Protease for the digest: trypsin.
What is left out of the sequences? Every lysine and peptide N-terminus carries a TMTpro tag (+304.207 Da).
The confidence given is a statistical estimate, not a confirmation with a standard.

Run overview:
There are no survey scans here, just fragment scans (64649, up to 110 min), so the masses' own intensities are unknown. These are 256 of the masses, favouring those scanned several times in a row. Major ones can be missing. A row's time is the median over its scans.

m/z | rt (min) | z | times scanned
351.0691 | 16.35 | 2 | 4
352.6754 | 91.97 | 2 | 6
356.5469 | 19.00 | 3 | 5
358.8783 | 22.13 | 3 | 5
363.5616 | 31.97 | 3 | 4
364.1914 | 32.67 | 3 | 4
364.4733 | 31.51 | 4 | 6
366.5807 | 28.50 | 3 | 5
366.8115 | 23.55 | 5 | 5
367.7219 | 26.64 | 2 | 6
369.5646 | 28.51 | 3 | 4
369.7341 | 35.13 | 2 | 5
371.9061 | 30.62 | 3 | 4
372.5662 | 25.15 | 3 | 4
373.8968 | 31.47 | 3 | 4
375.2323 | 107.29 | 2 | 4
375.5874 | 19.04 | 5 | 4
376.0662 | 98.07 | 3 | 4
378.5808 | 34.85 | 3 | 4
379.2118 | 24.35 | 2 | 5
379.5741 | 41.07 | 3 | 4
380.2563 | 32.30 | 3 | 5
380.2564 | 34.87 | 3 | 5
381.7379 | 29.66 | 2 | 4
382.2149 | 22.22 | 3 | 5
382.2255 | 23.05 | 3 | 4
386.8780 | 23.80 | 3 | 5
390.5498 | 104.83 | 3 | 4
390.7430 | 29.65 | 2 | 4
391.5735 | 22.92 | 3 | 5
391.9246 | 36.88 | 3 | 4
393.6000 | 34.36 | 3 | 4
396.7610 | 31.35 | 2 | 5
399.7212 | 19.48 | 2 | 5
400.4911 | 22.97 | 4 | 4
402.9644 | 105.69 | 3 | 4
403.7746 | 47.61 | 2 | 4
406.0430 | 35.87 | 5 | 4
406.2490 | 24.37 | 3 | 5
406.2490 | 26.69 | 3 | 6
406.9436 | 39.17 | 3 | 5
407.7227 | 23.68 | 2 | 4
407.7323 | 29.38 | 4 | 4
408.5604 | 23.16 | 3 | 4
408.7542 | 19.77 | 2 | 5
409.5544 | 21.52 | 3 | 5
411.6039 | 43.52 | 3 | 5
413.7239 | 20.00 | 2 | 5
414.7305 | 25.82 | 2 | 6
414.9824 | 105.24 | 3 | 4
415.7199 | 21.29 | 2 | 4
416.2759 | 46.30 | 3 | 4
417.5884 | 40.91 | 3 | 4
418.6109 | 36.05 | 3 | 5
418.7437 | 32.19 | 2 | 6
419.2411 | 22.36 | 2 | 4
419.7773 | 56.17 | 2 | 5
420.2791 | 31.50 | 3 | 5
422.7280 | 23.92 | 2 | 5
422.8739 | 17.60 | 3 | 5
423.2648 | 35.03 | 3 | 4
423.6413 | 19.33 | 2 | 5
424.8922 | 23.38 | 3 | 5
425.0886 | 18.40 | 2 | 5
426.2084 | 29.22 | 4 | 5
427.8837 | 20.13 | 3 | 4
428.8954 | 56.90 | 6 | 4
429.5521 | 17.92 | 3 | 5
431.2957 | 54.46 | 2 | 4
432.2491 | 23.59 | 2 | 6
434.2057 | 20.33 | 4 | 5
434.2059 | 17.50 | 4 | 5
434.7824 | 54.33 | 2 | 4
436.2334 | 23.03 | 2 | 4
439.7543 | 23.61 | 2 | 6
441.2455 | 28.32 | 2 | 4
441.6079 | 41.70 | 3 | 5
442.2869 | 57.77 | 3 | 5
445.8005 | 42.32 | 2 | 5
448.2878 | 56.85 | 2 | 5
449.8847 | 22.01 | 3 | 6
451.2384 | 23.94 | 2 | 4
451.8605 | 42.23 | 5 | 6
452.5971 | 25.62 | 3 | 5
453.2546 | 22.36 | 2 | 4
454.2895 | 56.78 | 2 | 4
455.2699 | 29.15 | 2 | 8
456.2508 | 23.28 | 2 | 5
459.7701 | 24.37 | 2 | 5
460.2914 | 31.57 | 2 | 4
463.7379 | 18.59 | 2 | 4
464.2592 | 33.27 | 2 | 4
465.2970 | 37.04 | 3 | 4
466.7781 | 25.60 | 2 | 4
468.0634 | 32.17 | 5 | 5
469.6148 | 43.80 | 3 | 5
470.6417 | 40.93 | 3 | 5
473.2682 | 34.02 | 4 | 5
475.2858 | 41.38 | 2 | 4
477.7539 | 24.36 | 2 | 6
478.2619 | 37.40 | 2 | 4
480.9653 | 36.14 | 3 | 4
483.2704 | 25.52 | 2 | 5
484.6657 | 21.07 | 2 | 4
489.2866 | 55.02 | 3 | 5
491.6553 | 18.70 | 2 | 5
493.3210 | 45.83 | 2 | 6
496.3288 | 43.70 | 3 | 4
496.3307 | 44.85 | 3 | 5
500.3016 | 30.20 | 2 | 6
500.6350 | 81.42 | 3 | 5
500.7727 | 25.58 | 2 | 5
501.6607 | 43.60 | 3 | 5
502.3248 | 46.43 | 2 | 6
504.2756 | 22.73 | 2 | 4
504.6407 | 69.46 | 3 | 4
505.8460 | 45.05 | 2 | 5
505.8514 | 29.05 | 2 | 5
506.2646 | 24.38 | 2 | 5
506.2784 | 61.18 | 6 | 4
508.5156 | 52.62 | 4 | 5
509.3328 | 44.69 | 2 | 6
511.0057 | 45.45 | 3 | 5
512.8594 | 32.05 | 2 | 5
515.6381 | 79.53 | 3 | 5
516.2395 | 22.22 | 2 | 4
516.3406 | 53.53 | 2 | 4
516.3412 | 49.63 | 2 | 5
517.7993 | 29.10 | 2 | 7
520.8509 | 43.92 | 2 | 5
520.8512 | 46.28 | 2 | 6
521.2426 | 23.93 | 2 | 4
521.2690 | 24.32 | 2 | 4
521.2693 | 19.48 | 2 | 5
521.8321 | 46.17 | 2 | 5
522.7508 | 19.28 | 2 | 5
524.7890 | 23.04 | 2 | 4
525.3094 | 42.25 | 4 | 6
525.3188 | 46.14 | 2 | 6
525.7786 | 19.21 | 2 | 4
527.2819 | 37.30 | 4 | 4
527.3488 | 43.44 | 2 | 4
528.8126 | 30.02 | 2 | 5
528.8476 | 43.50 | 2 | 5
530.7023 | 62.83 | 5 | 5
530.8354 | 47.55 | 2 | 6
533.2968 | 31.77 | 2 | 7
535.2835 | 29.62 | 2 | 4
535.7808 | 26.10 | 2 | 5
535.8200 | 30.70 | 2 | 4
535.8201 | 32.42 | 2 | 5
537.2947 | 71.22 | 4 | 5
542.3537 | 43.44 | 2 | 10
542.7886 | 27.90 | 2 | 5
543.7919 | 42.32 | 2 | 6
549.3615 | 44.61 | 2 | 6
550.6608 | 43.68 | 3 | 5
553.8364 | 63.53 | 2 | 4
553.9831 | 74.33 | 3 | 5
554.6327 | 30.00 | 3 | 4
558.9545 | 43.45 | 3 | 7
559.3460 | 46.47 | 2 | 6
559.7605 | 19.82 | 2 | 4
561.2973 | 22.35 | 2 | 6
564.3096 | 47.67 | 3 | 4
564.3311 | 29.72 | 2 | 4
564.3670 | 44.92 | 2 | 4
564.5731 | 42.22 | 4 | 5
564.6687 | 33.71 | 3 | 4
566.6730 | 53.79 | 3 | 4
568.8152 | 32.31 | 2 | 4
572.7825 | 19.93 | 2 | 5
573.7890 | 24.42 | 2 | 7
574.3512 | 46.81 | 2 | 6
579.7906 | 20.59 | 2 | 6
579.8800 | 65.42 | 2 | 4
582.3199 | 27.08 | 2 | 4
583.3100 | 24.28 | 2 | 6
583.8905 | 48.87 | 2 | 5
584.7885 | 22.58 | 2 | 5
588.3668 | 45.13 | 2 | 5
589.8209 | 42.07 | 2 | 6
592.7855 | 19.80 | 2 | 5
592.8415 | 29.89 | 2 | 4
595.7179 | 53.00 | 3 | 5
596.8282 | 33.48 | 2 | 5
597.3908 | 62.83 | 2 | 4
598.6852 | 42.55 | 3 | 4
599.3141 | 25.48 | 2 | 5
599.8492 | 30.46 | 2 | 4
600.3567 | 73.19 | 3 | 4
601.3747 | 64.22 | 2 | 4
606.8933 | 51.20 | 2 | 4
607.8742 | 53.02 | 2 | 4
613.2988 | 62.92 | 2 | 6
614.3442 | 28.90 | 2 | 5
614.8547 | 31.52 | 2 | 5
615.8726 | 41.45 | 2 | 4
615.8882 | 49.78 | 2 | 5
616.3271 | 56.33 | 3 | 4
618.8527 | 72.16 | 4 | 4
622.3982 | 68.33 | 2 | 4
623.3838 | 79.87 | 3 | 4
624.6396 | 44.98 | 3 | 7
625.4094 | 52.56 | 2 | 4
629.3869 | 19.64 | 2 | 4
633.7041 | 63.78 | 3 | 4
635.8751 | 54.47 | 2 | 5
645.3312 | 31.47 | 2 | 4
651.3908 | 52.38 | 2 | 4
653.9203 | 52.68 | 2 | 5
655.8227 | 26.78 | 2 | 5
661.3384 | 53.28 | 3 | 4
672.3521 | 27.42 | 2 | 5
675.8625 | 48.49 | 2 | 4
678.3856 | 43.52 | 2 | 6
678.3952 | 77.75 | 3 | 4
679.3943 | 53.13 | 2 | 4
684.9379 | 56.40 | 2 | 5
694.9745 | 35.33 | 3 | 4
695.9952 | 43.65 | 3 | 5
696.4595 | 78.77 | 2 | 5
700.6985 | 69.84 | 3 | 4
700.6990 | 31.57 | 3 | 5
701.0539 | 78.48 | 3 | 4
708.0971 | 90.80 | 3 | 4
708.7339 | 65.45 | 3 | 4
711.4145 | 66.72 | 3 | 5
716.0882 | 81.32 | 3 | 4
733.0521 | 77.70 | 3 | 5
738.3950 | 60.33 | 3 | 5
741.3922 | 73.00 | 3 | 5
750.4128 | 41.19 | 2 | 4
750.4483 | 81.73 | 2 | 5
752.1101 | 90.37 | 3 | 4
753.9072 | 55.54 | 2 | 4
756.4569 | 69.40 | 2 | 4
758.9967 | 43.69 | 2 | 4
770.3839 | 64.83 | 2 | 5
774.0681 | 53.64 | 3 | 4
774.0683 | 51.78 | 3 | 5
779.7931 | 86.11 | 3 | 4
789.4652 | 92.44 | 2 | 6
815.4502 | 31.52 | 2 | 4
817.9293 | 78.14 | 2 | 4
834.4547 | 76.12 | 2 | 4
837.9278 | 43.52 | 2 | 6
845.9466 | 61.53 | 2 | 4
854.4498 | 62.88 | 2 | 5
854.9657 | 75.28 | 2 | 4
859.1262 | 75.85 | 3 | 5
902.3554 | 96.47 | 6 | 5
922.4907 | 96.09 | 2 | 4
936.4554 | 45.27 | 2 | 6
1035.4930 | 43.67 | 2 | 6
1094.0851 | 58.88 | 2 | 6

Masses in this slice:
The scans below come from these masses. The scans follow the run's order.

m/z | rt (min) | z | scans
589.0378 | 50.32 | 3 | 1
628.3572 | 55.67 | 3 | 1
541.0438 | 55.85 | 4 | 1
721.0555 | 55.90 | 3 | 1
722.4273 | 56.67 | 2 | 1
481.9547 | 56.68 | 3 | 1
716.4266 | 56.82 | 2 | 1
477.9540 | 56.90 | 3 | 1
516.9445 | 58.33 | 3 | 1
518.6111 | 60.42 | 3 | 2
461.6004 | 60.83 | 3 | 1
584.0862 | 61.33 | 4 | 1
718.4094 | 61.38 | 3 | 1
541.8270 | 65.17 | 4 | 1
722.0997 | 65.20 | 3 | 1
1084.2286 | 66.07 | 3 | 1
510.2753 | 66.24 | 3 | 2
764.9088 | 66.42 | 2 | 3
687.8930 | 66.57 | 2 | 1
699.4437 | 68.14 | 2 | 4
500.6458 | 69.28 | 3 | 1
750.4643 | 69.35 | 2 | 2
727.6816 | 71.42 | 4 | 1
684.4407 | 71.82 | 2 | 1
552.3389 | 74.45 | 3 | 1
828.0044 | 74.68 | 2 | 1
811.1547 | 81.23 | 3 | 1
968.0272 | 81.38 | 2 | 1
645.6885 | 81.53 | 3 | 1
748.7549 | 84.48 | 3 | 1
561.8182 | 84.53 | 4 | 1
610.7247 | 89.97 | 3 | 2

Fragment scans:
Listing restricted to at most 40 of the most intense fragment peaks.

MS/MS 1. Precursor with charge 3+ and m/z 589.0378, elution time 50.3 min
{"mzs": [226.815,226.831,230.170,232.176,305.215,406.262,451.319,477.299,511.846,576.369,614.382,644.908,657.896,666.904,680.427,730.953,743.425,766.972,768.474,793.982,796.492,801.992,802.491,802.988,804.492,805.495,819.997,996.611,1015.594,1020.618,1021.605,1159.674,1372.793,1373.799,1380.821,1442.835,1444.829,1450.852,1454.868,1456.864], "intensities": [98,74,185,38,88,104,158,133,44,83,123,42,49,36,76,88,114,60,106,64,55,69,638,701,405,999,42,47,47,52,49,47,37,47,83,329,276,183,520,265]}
Sequence: TAIKEYK (probable, 90%)
Assignments: 305.215 [cleaved tag]; 406.262 [b1]; 451.319 [y1]; 477.299 [b2]; 511.846 [b4^2]; 576.369 [b5^2]; 614.382 [y2]; 644.908 [y5^2]; 657.896 [b6^2]; 680.427 [y6^2]; 743.425 [y3]

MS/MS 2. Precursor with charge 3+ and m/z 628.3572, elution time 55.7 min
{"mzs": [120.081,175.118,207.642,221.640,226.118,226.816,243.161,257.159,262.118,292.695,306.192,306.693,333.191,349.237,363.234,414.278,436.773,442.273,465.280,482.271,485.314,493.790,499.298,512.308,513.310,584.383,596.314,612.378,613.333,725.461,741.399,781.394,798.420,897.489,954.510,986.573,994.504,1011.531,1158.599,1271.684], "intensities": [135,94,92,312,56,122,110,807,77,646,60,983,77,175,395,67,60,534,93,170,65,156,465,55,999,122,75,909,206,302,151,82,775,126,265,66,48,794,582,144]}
Sequence: HAVIFGGVGQNPQVR (confident, 99%)
Assignments: 120.081 [imm F]; 175.118 [y1]; 221.640 [b1^2]; 226.118 [PQ internal]; 257.159 [b2^2]; 262.118 [FGG internal]; 306.693 [b3^2]; 363.234 [b4^2]; 414.278 [a1]; 436.773 [b5^2]; 442.273 [b1]; 465.280 [b6^2]; 482.271 [y4-NH3]; 485.314 [a2]; 493.790 [b7^2]; 499.298 [y4]; 513.310 [b2]; 584.383 [a3]; 596.314 [y5-NH3]; 612.378 [b3]; 725.461 [b4]; 741.399 [y6]; 781.394 [y7-NH3]; 798.420 [y7]; 897.489 [y8]; 954.510 [y9]; 986.573 [b7]; 994.504 [y10-NH3]; 1011.531 [y10]; 1158.599 [y11]; 1271.684 [y12]

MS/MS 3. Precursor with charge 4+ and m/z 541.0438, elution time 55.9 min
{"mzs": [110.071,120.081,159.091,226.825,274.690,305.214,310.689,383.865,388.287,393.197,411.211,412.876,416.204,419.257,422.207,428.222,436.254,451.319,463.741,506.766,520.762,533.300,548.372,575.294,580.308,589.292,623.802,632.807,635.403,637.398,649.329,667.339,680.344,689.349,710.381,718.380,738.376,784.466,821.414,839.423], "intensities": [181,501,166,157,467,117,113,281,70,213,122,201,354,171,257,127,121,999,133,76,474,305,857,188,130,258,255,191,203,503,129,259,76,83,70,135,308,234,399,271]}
Sequence: NNAGGHANHSLFWK (confident, 99%)
Assignments: 110.071 [imm H]; 120.081 [imm F]; 159.091 [imm W]; 305.214 [cleaved tag]; 310.689 [y2-NH3^2]; 393.197 [b9^3]; 419.257 [b1]; 422.207 [b10^3]; 428.222 [b6^2]; 451.319 [y1]; 463.741 [b7^2]; 520.762 [b8^2]; 533.300 [b2]; 589.292 [b9^2]; 623.802 [b10-H2O^2]; 632.807 [b10^2]; 637.398 [y2]; 680.344 [b11-H2O^2]; 689.349 [b11^2]; 718.380 [b5]; 784.466 [y3]

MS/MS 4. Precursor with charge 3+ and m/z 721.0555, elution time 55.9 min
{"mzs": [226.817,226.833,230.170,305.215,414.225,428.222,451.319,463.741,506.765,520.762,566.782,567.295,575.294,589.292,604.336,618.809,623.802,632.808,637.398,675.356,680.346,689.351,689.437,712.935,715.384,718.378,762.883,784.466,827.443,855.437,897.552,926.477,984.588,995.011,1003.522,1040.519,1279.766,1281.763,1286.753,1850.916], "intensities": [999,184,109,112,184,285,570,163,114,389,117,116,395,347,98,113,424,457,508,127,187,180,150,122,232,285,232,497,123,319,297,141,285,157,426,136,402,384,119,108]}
The same neutral mass as scan 3, in a different charge state and at about the same time. Recurring here: that scan's b7^2, b8^2, b9^2, b10^2, b11^2, y1, y2 and y3.
Sequence: NNAGGHANHSLFWK (confident, 99%)
Assignments: 305.215 [cleaved tag]; 428.222 [b6^2]; 451.319 [y1]; 463.741 [b7^2]; 520.762 [b8^2]; 589.292 [b9^2]; 604.336 [b3]; 623.802 [b10-H2O^2]; 632.808 [b10^2]; 637.398 [y2]; 680.346 [b11-H2O^2]; 689.351 [b11^2]; 715.384 [precursor-NH3^3]; 718.378 [b5]; 762.883 [b12^2]; 784.466 [y3]; 827.443 [a6]; 855.437 [b6]; 897.552 [y4]; 926.477 [b7]; 984.588 [y5]; 1040.519 [b8]

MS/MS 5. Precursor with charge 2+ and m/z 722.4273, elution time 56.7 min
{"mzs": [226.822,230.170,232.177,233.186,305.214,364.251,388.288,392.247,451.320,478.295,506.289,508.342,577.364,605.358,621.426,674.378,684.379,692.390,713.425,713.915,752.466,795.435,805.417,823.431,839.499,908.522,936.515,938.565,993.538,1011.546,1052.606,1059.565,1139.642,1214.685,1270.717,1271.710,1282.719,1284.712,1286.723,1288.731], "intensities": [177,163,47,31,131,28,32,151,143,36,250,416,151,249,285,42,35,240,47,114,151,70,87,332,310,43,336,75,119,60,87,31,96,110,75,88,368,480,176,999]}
Sequence: SNVSMLGK (confident, 99%)
Assignments: 305.214 [cleaved tag]; 364.251 [a1]; 392.247 [b1]; 451.320 [y1]; 478.295 [a2]; 506.289 [b2]; 508.342 [y2]; 577.364 [a3]; 605.358 [b3]; 621.426 [y3]; 674.378 [b4-H2O]; 692.390 [b4]; 713.425 [precursor-H2O^2]; 713.915 [precursor-NH3^2]; 752.466 [y4]; 795.435 [a5]; 805.417 [b5-H2O]; 823.431 [b5]; 839.499 [y5]; 908.522 [a6]; 936.515 [b6]; 938.565 [y6]; 993.538 [b7]; 1052.606 [y7]

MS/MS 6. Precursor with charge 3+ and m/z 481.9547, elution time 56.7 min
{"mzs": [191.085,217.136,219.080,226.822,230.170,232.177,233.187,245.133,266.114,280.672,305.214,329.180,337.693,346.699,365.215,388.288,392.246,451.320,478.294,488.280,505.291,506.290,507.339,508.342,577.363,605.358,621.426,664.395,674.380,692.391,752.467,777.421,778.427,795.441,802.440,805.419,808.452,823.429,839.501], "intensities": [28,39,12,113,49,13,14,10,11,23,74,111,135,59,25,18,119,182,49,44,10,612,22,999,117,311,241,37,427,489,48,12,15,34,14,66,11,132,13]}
Same neutral mass as scan 5, in a different charge state and at about the same time. Recurring here: that scan's b3, b4, b5, y1, y2, y3, y4 and y5.
Sequence: SNVSMLGK (confident, 99%)
Assignments: 191.085 [SM-CO internal]; 217.136 [ML-CO internal]; 219.080 [SM internal]; 245.133 [ML internal]; 305.214 [cleaved tag]; 392.246 [b1]; 451.320 [y1]; 478.294 [a2]; 488.280 [b2-H2O]; 506.290 [b2]; 508.342 [y2]; 577.363 [a3]; 605.358 [b3]; 621.426 [y3]; 664.395 [a4]; 674.380 [b4-H2O]; 692.391 [b4]; 752.467 [y4]; 795.441 [a5]; 805.419 [b5-H2O]; 823.429 [b5]; 839.501 [y5]

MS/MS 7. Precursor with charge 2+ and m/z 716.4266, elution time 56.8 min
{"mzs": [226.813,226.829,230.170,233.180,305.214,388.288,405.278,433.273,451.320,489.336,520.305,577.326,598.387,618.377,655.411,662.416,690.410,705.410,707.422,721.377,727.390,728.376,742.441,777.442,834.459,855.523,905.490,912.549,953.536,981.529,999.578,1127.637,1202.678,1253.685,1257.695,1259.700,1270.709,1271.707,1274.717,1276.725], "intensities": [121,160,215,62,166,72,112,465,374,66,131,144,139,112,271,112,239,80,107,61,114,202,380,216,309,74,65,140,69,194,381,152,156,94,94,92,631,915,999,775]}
Sequence: QSGLSGFK (confident, 99%)
Assignments: 305.214 [cleaved tag]; 405.278 [a1]; 433.273 [b1]; 451.320 [y1]; 520.305 [b2]; 577.326 [b3]; 598.387 [y2]; 655.411 [y3]; 662.416 [a4]; 690.410 [b4]; 707.422 [precursor-H2O^2]; 742.441 [y4]; 777.442 [b5]; 834.459 [b6]; 855.523 [y5]; 912.549 [y6]; 953.536 [a7]; 981.529 [b7]; 999.578 [y7]

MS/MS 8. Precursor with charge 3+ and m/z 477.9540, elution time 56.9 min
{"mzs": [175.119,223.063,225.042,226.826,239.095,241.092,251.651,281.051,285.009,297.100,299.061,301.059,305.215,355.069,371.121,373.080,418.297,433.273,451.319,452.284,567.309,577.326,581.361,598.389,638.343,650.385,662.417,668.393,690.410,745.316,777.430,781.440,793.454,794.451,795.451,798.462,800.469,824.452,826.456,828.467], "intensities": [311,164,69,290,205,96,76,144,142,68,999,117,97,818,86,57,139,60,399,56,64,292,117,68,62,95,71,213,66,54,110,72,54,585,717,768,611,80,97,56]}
The same neutral mass as scan 7, at another charge and at about the same time. Recurring here: scan 7's b1, b3, b4, y1 and y2.
Sequence: QSGLSGFK (probable, 90%)
Assignments: 305.215 [cleaved tag]; 433.273 [b1]; 451.319 [y1]; 577.326 [b3]; 581.361 [y2-NH3]; 598.389 [y2]; 662.417 [a4]; 690.410 [b4]

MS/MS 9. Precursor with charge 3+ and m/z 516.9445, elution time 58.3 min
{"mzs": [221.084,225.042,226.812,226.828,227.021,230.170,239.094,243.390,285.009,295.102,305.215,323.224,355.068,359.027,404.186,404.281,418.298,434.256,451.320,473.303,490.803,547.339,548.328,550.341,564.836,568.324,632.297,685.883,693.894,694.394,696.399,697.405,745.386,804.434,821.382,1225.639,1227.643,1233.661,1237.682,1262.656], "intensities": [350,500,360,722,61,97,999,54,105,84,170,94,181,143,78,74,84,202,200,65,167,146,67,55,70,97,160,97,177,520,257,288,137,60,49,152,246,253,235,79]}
Sequence: EIQEIDLNDR (probable, 90%)
Assignments: 305.215 [cleaved tag]; 404.186 [y3]; 434.256 [b1]; 547.339 [b2]; 632.297 [y5]; 745.386 [y6]; 804.434 [b4]

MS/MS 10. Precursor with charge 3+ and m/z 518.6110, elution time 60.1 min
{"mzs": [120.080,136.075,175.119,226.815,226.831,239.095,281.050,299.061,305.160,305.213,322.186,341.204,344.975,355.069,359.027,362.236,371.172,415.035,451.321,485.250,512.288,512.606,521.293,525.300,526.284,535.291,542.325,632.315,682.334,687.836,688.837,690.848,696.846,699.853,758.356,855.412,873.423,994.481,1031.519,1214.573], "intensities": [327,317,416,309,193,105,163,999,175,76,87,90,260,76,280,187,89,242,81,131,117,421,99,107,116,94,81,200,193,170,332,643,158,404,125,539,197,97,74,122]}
Sequence: GYRP[+15.9949]QFYFR (likely, 70%)
Assignments: 120.080 [imm F]; 136.075 [imm Y]; 175.119 [y1]; 305.160 [y2-NH3]; 305.213 [cleaved tag]; 322.186 [y2]; 341.204 [b3^2]; 362.236 [b1]; 485.250 [y3]; 512.606 [precursor-H2O^3]; 525.300 [b2]; 526.284 [b6-H2O^2]; 535.291 [b6^2]; 632.315 [y4]; 873.423 [y6]

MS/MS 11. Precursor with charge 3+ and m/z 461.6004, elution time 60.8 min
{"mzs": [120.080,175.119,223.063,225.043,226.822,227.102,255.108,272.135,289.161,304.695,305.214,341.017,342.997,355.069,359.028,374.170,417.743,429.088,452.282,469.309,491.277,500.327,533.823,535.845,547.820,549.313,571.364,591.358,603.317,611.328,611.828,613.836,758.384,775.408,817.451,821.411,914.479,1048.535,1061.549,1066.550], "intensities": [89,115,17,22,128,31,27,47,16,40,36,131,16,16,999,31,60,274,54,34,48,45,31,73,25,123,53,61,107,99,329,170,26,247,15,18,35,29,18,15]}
Sequence: FRPEFLNR (possible, 50%); or FRPEFINR (possible, 50%)
Assignments for the leading candidate: 120.080 [imm F]; 175.119 [y1]; 272.135 [y2-NH3]; 289.161 [y2]; 304.695 [b2^2]; 305.214 [cleaved tag]; 374.170 [PEF internal]; 417.743 [b4^2]; 452.282 [b1]; 491.277 [b5^2]; 547.820 [b6^2]; 549.313 [y4]; 591.358 [b2-NH3]; 758.384 [y6-NH3]; 775.408 [y6]; 817.451 [b4-NH3]; 914.479 [y7-NH3]

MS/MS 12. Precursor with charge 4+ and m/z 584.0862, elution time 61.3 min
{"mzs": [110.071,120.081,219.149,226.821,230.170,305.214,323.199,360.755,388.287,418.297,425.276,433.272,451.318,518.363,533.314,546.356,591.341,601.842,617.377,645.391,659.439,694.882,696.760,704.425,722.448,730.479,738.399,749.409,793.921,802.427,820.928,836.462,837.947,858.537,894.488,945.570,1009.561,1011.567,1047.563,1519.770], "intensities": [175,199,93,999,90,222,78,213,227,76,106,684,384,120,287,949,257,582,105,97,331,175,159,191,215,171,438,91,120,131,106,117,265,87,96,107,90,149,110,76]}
Sequence: QLIAQSWHTDEIRK (confident, 99%)
Assignments: 110.071 [imm H]; 305.214 [cleaved tag]; 360.755 [y3^2]; 425.276 [y4^2]; 433.272 [b1]; 451.318 [y1]; 518.363 [a2]; 533.314 [y6^2]; 546.356 [b2]; 601.842 [y7^2]; 659.439 [b3]; 694.882 [y8^2]; 730.479 [b4]; 738.399 [y9^2]; 793.921 [y10-NH3^2]; 802.427 [y10^2]; 837.947 [y11^2]; 858.537 [b5]; 894.488 [y12^2]; 945.570 [b6]

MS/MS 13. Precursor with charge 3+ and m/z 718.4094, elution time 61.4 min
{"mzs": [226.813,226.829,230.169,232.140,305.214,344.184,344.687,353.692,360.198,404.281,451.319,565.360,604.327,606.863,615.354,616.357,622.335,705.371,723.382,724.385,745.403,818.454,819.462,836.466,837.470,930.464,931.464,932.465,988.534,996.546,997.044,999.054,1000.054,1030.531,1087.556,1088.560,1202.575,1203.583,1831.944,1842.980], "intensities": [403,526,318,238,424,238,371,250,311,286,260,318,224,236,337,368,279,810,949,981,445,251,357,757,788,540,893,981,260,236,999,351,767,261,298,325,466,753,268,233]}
Sequence: VNFKDNDFNK (probable, 90%)
Assignments: 305.214 [cleaved tag]; 404.281 [b1]; 451.319 [y1]; 565.360 [y2]; 606.863 [b5^2]; 818.454 [y8^2]
Apparently also in the isolation window: DTTTIIDGVGEEAAIQGR/3 at m/z 717.38, with 232.140 [y2]; 360.198 [y3]; 615.354 [y6]; 622.335 [b3]; 723.382 [b4]; 836.466 [b5]; 930.464 [y9]

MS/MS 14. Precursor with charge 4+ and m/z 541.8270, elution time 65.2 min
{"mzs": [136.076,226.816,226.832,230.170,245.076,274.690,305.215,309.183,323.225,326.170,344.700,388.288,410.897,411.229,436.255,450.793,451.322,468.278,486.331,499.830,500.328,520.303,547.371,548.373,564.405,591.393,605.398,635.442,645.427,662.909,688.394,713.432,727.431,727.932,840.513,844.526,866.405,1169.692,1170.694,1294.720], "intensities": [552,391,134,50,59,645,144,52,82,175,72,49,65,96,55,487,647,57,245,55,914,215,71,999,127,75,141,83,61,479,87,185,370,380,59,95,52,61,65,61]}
Sequence: YKVPLDEYPK (confident, 99%)
Assignments: 136.076 [imm Y]; 245.076 [DE internal]; 274.690 [y2^2]; 305.215 [cleaved tag]; 326.170 [PLD internal]; 450.793 [b2^2]; 451.322 [y1]; 468.278 [b1]; 500.328 [b3^2]; 548.373 [y2]; 605.398 [b5^2]; 662.909 [b6^2]; 727.431 [b7^2]; 727.932 [b7^2 iso1]

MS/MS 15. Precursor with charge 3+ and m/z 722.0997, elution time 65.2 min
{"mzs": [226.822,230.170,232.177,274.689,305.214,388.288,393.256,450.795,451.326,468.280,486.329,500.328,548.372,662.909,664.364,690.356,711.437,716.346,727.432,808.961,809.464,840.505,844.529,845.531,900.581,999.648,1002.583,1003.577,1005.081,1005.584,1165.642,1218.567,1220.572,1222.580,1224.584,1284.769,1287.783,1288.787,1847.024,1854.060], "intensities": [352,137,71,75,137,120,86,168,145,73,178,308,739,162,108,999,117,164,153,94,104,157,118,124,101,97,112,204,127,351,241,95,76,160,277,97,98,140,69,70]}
Same neutral mass as scan 14, in a different charge state and at about the same time. The peaks in common include scan 14's b1, b2^2, b3^2, b6^2, b7^2, y1, y2 and y2^2.
Sequence: YKVPLDEYPK (confident, 99%)
Assignments: 274.689 [y2^2]; 305.214 [cleaved tag]; 450.795 [b2^2]; 451.326 [y1]; 468.280 [b1]; 500.328 [b3^2]; 548.372 [y2]; 662.909 [b6^2]; 711.437 [y3]; 727.432 [b7^2]; 808.961 [b8^2]; 809.464 [b8^2 iso1]; 840.505 [y9-NH3^2]; 900.581 [b2]; 999.648 [b3]; 1165.642 [y7]

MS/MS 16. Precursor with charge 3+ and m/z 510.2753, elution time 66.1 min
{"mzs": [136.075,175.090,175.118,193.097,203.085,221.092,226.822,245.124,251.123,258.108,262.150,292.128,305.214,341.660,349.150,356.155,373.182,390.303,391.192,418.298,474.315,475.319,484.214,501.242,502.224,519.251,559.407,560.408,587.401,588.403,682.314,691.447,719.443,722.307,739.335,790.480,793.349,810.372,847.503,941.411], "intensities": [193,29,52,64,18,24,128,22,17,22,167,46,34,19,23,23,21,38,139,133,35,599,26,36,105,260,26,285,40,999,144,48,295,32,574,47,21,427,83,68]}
Sequence: LGLMAGYQESR (confident, 99%)
Assignments: 136.075 [imm Y]; 175.090 [MA-CO internal]; 175.118 [y1]; 193.097 [GY-CO internal]; 203.085 [MA internal]; 221.092 [GY internal]; 245.124 [y2-NH3]; 251.123 [y4-H2O^2]; 258.108 [QE internal]; 262.150 [y2]; 292.128 [YQ internal]; 305.214 [cleaved tag]; 341.660 [y5^2]; 349.150 [GYQ internal]; 373.182 [y3-H2O]; 390.303 [a1]; 391.192 [y3]; 418.298 [b1]; 475.319 [b2]; 501.242 [y4-H2O]; 502.224 [y4-NH3]; 519.251 [y4]; 560.408 [a3]; 588.403 [b3]; 682.314 [y5]; 691.447 [a4]; 719.443 [b4]; 722.307 [y6-NH3]; 739.335 [y6]; 790.480 [b5]; 793.349 [y7-NH3]; 810.372 [y7]; 847.503 [b6]; 941.411 [y8]

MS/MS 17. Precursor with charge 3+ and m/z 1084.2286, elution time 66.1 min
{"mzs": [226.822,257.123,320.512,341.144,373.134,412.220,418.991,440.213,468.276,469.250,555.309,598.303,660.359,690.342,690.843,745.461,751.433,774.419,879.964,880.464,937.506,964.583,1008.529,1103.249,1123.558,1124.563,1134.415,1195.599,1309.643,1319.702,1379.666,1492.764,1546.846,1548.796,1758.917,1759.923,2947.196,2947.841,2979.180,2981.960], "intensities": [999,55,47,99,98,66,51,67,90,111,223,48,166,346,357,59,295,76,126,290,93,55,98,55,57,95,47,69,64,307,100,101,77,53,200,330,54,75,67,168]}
Sequence: YSPVEGADANALPDQVPEEVKEER (confident, 99%)
Assignments: 257.123 [ANA internal]; 341.144 [PDQ internal]; 373.134 [EGAD internal]; 440.213 [PDQV internal]; 468.276 [b1]; 555.309 [b2]; 660.359 [y8^2]; 751.433 [b4]; 879.964 [y12^2]; 880.464 [b5]; 937.506 [b6]; 964.583 [y5]; 1008.529 [b7]; 1123.558 [b8]; 1319.702 [y8]; 1379.666 [b11]; 1492.764 [b12]; 1546.846 [y10]; 1758.917 [y12]; 1759.923 [y12 iso1]

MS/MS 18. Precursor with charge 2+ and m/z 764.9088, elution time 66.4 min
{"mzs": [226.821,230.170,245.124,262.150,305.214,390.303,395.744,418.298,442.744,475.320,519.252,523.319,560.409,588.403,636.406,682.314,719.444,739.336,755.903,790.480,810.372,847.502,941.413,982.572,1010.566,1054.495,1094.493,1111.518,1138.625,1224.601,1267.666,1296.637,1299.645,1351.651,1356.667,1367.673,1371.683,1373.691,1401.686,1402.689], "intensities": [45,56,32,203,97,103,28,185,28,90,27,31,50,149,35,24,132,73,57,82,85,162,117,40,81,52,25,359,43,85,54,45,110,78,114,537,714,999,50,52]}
Same neutral mass as scan 16, at another charge and at about the same time. Shared peaks include scan 16's b5, b6, y2, y4, y5, y6, y7 and y8.
Sequence: LGLMAGYQESR (confident, 99%)
Assignments: 245.124 [y2-NH3]; 262.150 [y2]; 305.214 [cleaved tag]; 390.303 [a1]; 418.298 [b1]; 475.320 [b2]; 519.252 [y4]; 560.409 [a3]; 588.403 [b3]; 682.314 [y5]; 719.444 [b4]; 739.336 [y6]; 755.903 [precursor-H2O^2]; 790.480 [b5]; 810.372 [y7]; 847.502 [b6]; 941.413 [y8]; 982.572 [a7]; 1010.566 [b7]; 1054.495 [y9]; 1094.493 [y10-NH3]; 1111.518 [y10]; 1138.625 [b8]; 1267.666 [b9]

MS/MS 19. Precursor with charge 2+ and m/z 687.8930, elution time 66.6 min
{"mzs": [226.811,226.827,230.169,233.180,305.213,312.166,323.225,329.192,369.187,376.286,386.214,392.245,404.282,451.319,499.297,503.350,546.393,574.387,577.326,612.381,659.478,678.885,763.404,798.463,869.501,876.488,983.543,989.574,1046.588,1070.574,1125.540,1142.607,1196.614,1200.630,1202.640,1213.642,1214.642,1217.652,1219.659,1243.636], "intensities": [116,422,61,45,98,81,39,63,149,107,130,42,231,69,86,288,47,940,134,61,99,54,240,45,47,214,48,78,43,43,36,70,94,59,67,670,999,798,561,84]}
Sequence: SNAWLIGPGR (confident, 99%)
Assignments: 305.213 [cleaved tag]; 312.166 [y3-NH3]; 329.192 [y3]; 369.187 [y4-NH3]; 386.214 [y4]; 392.245 [b1]; 499.297 [y5]; 577.326 [b3]; 612.381 [y6]; 678.885 [precursor-H2O^2]; 763.404 [b4]; 798.463 [y7]; 869.501 [y8]; 876.488 [b5]; 983.543 [y9]; 989.574 [b6]; 1046.588 [b7]

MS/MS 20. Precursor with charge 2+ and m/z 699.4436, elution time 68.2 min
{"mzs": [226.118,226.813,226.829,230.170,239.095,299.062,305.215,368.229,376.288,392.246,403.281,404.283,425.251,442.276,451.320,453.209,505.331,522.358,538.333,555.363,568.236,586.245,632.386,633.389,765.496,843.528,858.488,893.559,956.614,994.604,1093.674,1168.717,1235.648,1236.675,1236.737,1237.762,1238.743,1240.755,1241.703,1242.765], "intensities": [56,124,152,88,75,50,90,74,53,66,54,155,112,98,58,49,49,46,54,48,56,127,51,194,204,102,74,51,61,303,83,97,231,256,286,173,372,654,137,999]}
Sequence: VTQPIIGPLR (confident, 99%)
Assignments: 305.215 [cleaved tag]; 368.229 [y3-NH3]; 376.288 [a1]; 404.283 [b1]; 425.251 [y4-NH3]; 442.276 [y4]; 505.331 [b2]; 538.333 [y5-NH3]; 555.363 [y5]; 633.389 [b3]; 765.496 [y7]; 843.528 [b5]; 893.559 [y8]; 956.614 [b6]; 994.604 [y9]

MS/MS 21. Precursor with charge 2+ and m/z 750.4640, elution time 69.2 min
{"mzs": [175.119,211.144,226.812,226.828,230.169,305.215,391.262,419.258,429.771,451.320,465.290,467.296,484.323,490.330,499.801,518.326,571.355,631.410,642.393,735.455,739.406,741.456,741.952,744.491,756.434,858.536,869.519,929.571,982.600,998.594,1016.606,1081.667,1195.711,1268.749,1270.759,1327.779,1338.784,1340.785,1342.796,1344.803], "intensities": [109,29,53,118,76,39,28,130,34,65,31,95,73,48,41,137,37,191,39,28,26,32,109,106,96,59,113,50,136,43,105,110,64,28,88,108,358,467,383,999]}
Sequence: NVLINASPIVR (confident, 99%)
Assignments: 175.119 [y1]; 305.215 [cleaved tag]; 391.262 [a1]; 419.258 [b1]; 467.296 [y4-NH3]; 484.323 [y4]; 490.330 [a2]; 518.326 [b2]; 571.355 [y5]; 631.410 [b3]; 642.393 [y6]; 739.406 [y7-NH3]; 741.456 [precursor-H2O^2]; 741.952 [precursor-NH3^2]; 744.491 [b4]; 756.434 [y7]; 858.536 [b5]; 869.519 [y8]; 929.571 [b6]; 982.600 [y9]; 998.594 [b7-H2O]; 1016.606 [b7]; 1081.667 [y10]

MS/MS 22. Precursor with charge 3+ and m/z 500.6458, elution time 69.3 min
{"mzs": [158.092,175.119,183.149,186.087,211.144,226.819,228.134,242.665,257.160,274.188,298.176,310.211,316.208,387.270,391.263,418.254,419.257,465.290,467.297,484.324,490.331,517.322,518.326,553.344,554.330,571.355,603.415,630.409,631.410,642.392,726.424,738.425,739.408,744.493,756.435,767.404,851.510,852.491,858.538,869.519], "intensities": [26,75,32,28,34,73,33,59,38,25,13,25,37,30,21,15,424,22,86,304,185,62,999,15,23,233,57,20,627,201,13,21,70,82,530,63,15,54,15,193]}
Same neutral mass as scan 21, in a different charge state and at about the same time. Recurring here: scan 21's b4, b5, y1, y4, y5, y6, y7 and y8.
Sequence: NVLINASPIVR (confident, 99%)
Assignments: 158.092 [y1-NH3]; 175.119 [y1]; 183.149 [PI-CO internal]; 186.087 [NA internal]; 211.144 [PI internal]; 228.134 [IN internal]; 242.665 [y4^2]; 257.160 [y2-NH3]; 274.188 [y2]; 298.176 [SPI internal]; 310.211 [PIV internal]; 387.270 [y3]; 391.263 [a1]; 419.257 [b1]; 467.297 [y4-NH3]; 484.324 [y4]; 490.331 [a2]; 518.326 [b2]; 553.344 [y5-H2O]; 554.330 [y5-NH3]; 571.355 [y5]; 603.415 [a3]; 631.410 [b3]; 642.392 [y6]; 738.425 [y7-H2O]; 739.408 [y7-NH3]; 744.493 [b4]; 756.435 [y7]; 851.510 [y8-H2O]; 852.491 [y8-NH3]; 858.538 [b5]; 869.519 [y8]

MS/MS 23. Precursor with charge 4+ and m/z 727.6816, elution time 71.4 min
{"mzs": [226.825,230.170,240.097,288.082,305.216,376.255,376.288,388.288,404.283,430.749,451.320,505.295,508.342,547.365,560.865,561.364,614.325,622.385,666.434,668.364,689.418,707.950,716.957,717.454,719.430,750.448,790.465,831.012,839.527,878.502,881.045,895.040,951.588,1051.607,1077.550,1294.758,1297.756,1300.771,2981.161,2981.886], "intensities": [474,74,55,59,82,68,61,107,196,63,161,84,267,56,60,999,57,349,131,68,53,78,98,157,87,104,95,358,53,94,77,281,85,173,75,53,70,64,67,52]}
Sequence: AELAKPLTLDQLQQQNGK (confident, 99%)
Assignments: 305.216 [cleaved tag]; 376.255 [b1]; 451.320 [y1]; 505.295 [b2]; 508.342 [y2]; 561.364 [b5^2]; 622.385 [y3]; 666.434 [b7^2]; 668.364 [PLTLDQ internal]; 689.418 [b4]; 707.950 [b8-H2O^2]; 716.957 [b8^2]; 717.454 [b8^2 iso1]; 750.448 [y4]; 831.012 [b10^2]; 878.502 [y5]; 895.040 [b11^2]; 951.588 [b12^2]

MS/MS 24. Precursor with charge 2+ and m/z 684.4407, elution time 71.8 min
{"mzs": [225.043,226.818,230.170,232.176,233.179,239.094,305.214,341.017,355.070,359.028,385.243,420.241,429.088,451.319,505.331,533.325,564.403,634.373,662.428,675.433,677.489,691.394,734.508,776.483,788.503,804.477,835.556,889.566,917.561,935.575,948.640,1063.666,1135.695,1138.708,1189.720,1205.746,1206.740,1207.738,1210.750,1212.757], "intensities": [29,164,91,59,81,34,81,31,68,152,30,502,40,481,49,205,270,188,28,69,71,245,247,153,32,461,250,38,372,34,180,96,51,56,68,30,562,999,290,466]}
Sequence: DITGLIK (confident, 99%)
Assignments: 305.214 [cleaved tag]; 385.243 [ITGL internal]; 420.241 [b1]; 451.319 [y1]; 505.331 [a2]; 533.325 [b2]; 564.403 [y2]; 634.373 [b3]; 675.433 [precursor-H2O^2]; 677.489 [y3]; 691.394 [b4]; 734.508 [y4]; 776.483 [a5]; 804.477 [b5]; 835.556 [y5]; 889.566 [a6]; 917.561 [b6]; 948.640 [y6]

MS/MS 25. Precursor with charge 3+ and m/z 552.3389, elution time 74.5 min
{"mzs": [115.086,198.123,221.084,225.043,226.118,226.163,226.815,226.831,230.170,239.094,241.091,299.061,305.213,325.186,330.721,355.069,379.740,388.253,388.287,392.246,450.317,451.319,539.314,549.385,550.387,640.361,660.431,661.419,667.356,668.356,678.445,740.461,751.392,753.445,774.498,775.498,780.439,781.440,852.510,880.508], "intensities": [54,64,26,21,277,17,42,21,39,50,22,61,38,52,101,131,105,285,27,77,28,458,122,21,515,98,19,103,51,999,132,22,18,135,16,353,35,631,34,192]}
Sequence: SFEIVPQVK (confident, 99%)
Assignments: 198.123 [PQ-CO internal]; 226.118 [PQ internal]; 226.163 [y1^2]; 305.213 [cleaved tag]; 325.186 [VPQ internal]; 379.740 [y4-NH3^2]; 388.253 [y4^2]; 392.246 [b1]; 451.319 [y1]; 539.314 [b2]; 550.387 [y2]; 640.361 [a3]; 660.431 [y3-H2O]; 661.419 [y3-NH3]; 668.356 [b3]; 678.445 [y3]; 753.445 [a4]; 775.498 [y4]; 781.440 [b4]; 852.510 [a5]; 880.508 [b5]

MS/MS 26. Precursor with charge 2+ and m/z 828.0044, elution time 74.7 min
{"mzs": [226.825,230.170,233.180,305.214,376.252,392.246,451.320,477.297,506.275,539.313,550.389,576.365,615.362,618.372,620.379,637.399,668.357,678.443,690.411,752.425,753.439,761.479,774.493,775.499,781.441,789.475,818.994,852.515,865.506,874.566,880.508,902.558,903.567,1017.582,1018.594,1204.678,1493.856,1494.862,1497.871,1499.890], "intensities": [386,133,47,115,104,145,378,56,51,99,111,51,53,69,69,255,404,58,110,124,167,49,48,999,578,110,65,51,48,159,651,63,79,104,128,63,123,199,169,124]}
The same neutral mass as scan 25, in a different charge state and at about the same time. Shared peaks include scan 25's b2, b3, b4, b5, y1, y2, y3 and y4.
Sequence: SFEIVPQVK (confident, 99%)
Assignments: 305.214 [cleaved tag]; 392.246 [b1]; 451.320 [y1]; 539.313 [b2]; 550.389 [y2]; 668.357 [b3]; 678.443 [y3]; 775.499 [y4]; 781.441 [b4]; 818.994 [precursor-H2O^2]; 852.515 [a5]; 874.566 [y5]; 880.508 [b5]; 1204.678 [b8]

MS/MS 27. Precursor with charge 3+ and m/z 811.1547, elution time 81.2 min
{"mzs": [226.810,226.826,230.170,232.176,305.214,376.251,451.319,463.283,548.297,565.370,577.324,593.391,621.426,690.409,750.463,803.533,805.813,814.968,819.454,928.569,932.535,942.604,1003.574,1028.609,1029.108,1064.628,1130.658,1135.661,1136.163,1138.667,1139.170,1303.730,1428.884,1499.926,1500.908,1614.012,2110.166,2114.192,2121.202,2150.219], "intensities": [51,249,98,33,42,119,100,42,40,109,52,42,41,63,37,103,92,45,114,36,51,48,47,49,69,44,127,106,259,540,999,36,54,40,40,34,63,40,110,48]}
Sequence: ASNLELAGLEGIRPLAAK (confident, 99%)
Assignments: 305.214 [cleaved tag]; 376.251 [b1]; 451.319 [y1]; 463.283 [b2]; 565.370 [y8^2]; 577.324 [b3]; 593.391 [y3]; 690.409 [b4]; 750.463 [y12^2]; 803.533 [y5]; 814.968 [b13^2]; 819.454 [b5]; 932.535 [b6]; 942.604 [y6-NH3]; 1003.574 [b7]; 1028.609 [y17^2]; 1029.108 [y17^2 iso1]; 1428.884 [y11]; 1499.926 [y12]

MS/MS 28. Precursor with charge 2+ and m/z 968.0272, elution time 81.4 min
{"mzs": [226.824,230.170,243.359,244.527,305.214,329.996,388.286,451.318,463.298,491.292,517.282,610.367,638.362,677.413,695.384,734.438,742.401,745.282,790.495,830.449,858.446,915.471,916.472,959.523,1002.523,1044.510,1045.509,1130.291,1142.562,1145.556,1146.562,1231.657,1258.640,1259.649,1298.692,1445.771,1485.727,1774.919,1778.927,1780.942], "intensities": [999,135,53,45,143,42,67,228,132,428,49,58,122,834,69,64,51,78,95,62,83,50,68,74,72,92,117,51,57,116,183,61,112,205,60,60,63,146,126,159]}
Sequence: WFGYGETLPEK (confident, 99%)
Assignments: 305.214 [cleaved tag]; 451.318 [y1]; 463.298 [a1]; 491.292 [b1]; 610.367 [a2]; 638.362 [b2]; 677.413 [y3]; 695.384 [b3]; 790.495 [y4]; 830.449 [a4]; 858.446 [b4]; 915.471 [b5]; 959.523 [precursor-NH3^2]; 1044.510 [b6]; 1045.509 [b6 iso1]; 1145.556 [b7]; 1258.640 [b8]

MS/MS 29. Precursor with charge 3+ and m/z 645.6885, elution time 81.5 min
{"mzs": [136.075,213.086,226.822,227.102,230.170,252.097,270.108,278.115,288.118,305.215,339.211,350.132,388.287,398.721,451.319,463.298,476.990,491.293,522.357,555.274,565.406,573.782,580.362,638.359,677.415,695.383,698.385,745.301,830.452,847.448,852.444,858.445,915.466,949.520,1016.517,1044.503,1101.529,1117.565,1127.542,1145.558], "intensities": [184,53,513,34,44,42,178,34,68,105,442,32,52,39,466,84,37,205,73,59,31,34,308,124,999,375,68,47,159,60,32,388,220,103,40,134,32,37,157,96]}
The same neutral mass as scan 28, in a different charge state and at about the same time. Recurring here: that scan's b2, b3, b4, b5, b6, b7, y1 and y3.
Sequence: WFGYGETLPEK (confident, 99%)
Assignments: 136.075 [imm Y]; 227.102 [PE internal]; 270.108 [GET-H2O internal]; 278.115 [GYG internal]; 288.118 [GET internal]; 305.215 [cleaved tag]; 339.211 [y3^2]; 350.132 [YGE internal]; 451.319 [y1]; 463.298 [a1]; 491.293 [b1]; 580.362 [y2]; 638.359 [b2]; 677.415 [y3]; 695.383 [b3]; 830.452 [a4]; 858.445 [b4]; 915.466 [b5]; 1016.517 [a6]; 1044.503 [b6]; 1117.565 [a7]; 1127.542 [b7-H2O]; 1145.558 [b7]

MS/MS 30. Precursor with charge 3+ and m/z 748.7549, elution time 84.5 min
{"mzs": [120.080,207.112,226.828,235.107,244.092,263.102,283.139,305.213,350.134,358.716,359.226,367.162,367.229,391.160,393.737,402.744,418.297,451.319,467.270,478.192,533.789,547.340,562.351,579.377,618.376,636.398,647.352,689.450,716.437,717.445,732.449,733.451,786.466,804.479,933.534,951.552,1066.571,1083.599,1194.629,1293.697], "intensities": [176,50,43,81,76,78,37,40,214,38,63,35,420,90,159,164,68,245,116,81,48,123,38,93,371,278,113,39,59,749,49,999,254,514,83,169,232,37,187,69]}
Sequence: LEAVSFDQVFAPGQK (confident, 99%)
Assignments: 120.080 [imm F]; 207.112 [SF-CO internal]; 235.107 [SF internal]; 244.092 [DQ internal]; 263.102 [FD internal]; 283.139 [PGQ internal]; 305.213 [cleaved tag]; 350.134 [SFD internal]; 358.716 [y4-NH3^2]; 367.229 [y4^2]; 391.160 [FDQ internal]; 402.744 [y5^2]; 418.297 [b1]; 451.319 [y1]; 478.192 [SFDQ internal]; 547.340 [b2]; 562.351 [y2-NH3]; 579.377 [y2]; 618.376 [b3]; 636.398 [y3]; 647.352 [y9^2]; 689.450 [a4]; 717.445 [b4]; 733.451 [y4]; 786.466 [b5-H2O]; 804.479 [b5]; 933.534 [b6-H2O]; 951.552 [b6]; 1066.571 [b7]; 1194.629 [b8]; 1293.697 [b9]

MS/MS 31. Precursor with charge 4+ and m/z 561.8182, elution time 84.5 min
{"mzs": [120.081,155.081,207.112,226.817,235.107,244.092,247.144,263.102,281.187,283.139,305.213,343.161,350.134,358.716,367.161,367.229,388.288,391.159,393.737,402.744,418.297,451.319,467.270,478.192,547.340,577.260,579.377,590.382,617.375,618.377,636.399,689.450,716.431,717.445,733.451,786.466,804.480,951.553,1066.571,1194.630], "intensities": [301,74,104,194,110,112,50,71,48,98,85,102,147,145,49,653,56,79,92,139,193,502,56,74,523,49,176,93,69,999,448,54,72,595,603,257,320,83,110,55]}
Same neutral mass as scan 30, at another charge and at about the same time. The peaks in common include scan 30's b7, b8, y1, y2, y3, y4, y4^2 and y5^2.
Sequence: LEAVSFDQVFAPGQK (confident, 99%)
Assignments: 120.081 [imm F]; 155.081 [PG internal]; 207.112 [SF-CO internal]; 235.107 [SF internal]; 244.092 [DQ internal]; 247.144 [VF internal]; 263.102 [FD internal]; 283.139 [PGQ internal]; 305.213 [cleaved tag]; 343.161 [DQV internal]; 350.134 [SFD internal]; 358.716 [y4-NH3^2]; 367.229 [y4^2]; 391.159 [FDQ internal]; 402.744 [y5^2]; 418.297 [b1]; 451.319 [y1]; 478.192 [SFDQ internal]; 547.340 [b2]; 579.377 [y2]; 590.382 [a3]; 618.377 [b3]; 636.399 [y3]; 689.450 [a4]; 716.431 [y4-NH3]; 717.445 [b4]; 733.451 [y4]; 786.466 [b5-H2O]; 804.480 [b5]; 951.553 [b6]; 1066.571 [b7]; 1194.630 [b8]

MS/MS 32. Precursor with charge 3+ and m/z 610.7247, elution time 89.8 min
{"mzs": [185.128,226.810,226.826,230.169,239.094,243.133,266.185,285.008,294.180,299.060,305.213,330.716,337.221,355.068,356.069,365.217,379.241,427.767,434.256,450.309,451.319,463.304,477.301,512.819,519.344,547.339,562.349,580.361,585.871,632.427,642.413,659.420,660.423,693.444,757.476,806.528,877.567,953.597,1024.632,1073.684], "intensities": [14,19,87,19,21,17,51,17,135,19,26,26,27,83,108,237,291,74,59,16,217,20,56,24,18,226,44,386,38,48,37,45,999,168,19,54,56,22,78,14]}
Sequence: ELLPPVALLEK (confident, 99%)
Assignments: 185.128 [AL internal]; 243.133 [LE internal]; 294.180 [PPV internal]; 305.213 [cleaved tag]; 365.217 [PPVA internal]; 434.256 [b1]; 451.319 [y1]; 519.344 [a2]; 547.339 [b2]; 562.349 [y2-H2O]; 580.361 [y2]; 585.871 [y8^2]; 632.427 [a3]; 642.413 [y9^2]; 660.423 [b3]; 693.444 [y3]; 757.476 [b4]; 806.528 [y4]; 877.567 [y5]; 953.597 [b6]; 1024.632 [b7]; 1073.684 [y7]

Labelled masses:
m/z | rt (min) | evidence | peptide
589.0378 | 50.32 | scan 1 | TAIKEYK
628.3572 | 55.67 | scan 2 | HAVIFGGVGQNPQVR
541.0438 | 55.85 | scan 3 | NNAGGHANHSLFWK
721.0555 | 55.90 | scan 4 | NNAGGHANHSLFWK
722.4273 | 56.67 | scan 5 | SNVSMLGK
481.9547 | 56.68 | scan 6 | SNVSMLGK
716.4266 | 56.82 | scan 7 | QSGLSGFK
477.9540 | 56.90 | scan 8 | QSGLSGFK
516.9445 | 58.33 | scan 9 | EIQEIDLNDR
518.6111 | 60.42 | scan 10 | GYRP[+15.9949]QFYFR (uncertain)
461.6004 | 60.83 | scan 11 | FRPEFLNR (I or L uncertain)
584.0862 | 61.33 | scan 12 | QLIAQSWHTDEIRK
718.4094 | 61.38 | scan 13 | VNFKDNDFNK
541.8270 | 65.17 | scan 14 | YKVPLDEYPK
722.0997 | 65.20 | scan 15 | YKVPLDEYPK
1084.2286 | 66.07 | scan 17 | YSPVEGADANALPDQVPEEVKEER
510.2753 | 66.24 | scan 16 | LGLMAGYQESR
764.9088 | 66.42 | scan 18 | LGLMAGYQESR
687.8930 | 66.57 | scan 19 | SNAWLIGPGR
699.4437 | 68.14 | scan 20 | VTQPIIGPLR
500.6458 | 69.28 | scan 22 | NVLINASPIVR
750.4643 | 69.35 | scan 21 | NVLINASPIVR
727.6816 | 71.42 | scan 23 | AELAKPLTLDQLQQQNGK
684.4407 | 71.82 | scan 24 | DITGLIK
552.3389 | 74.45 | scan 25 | SFEIVPQVK
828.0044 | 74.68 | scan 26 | SFEIVPQVK
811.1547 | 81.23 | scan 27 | ASNLELAGLEGIRPLAAK
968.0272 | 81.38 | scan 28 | WFGYGETLPEK
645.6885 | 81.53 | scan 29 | WFGYGETLPEK
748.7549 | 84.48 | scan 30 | LEAVSFDQVFAPGQK
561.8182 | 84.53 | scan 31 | LEAVSFDQVFAPGQK
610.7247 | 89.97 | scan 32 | ELLPPVALLEK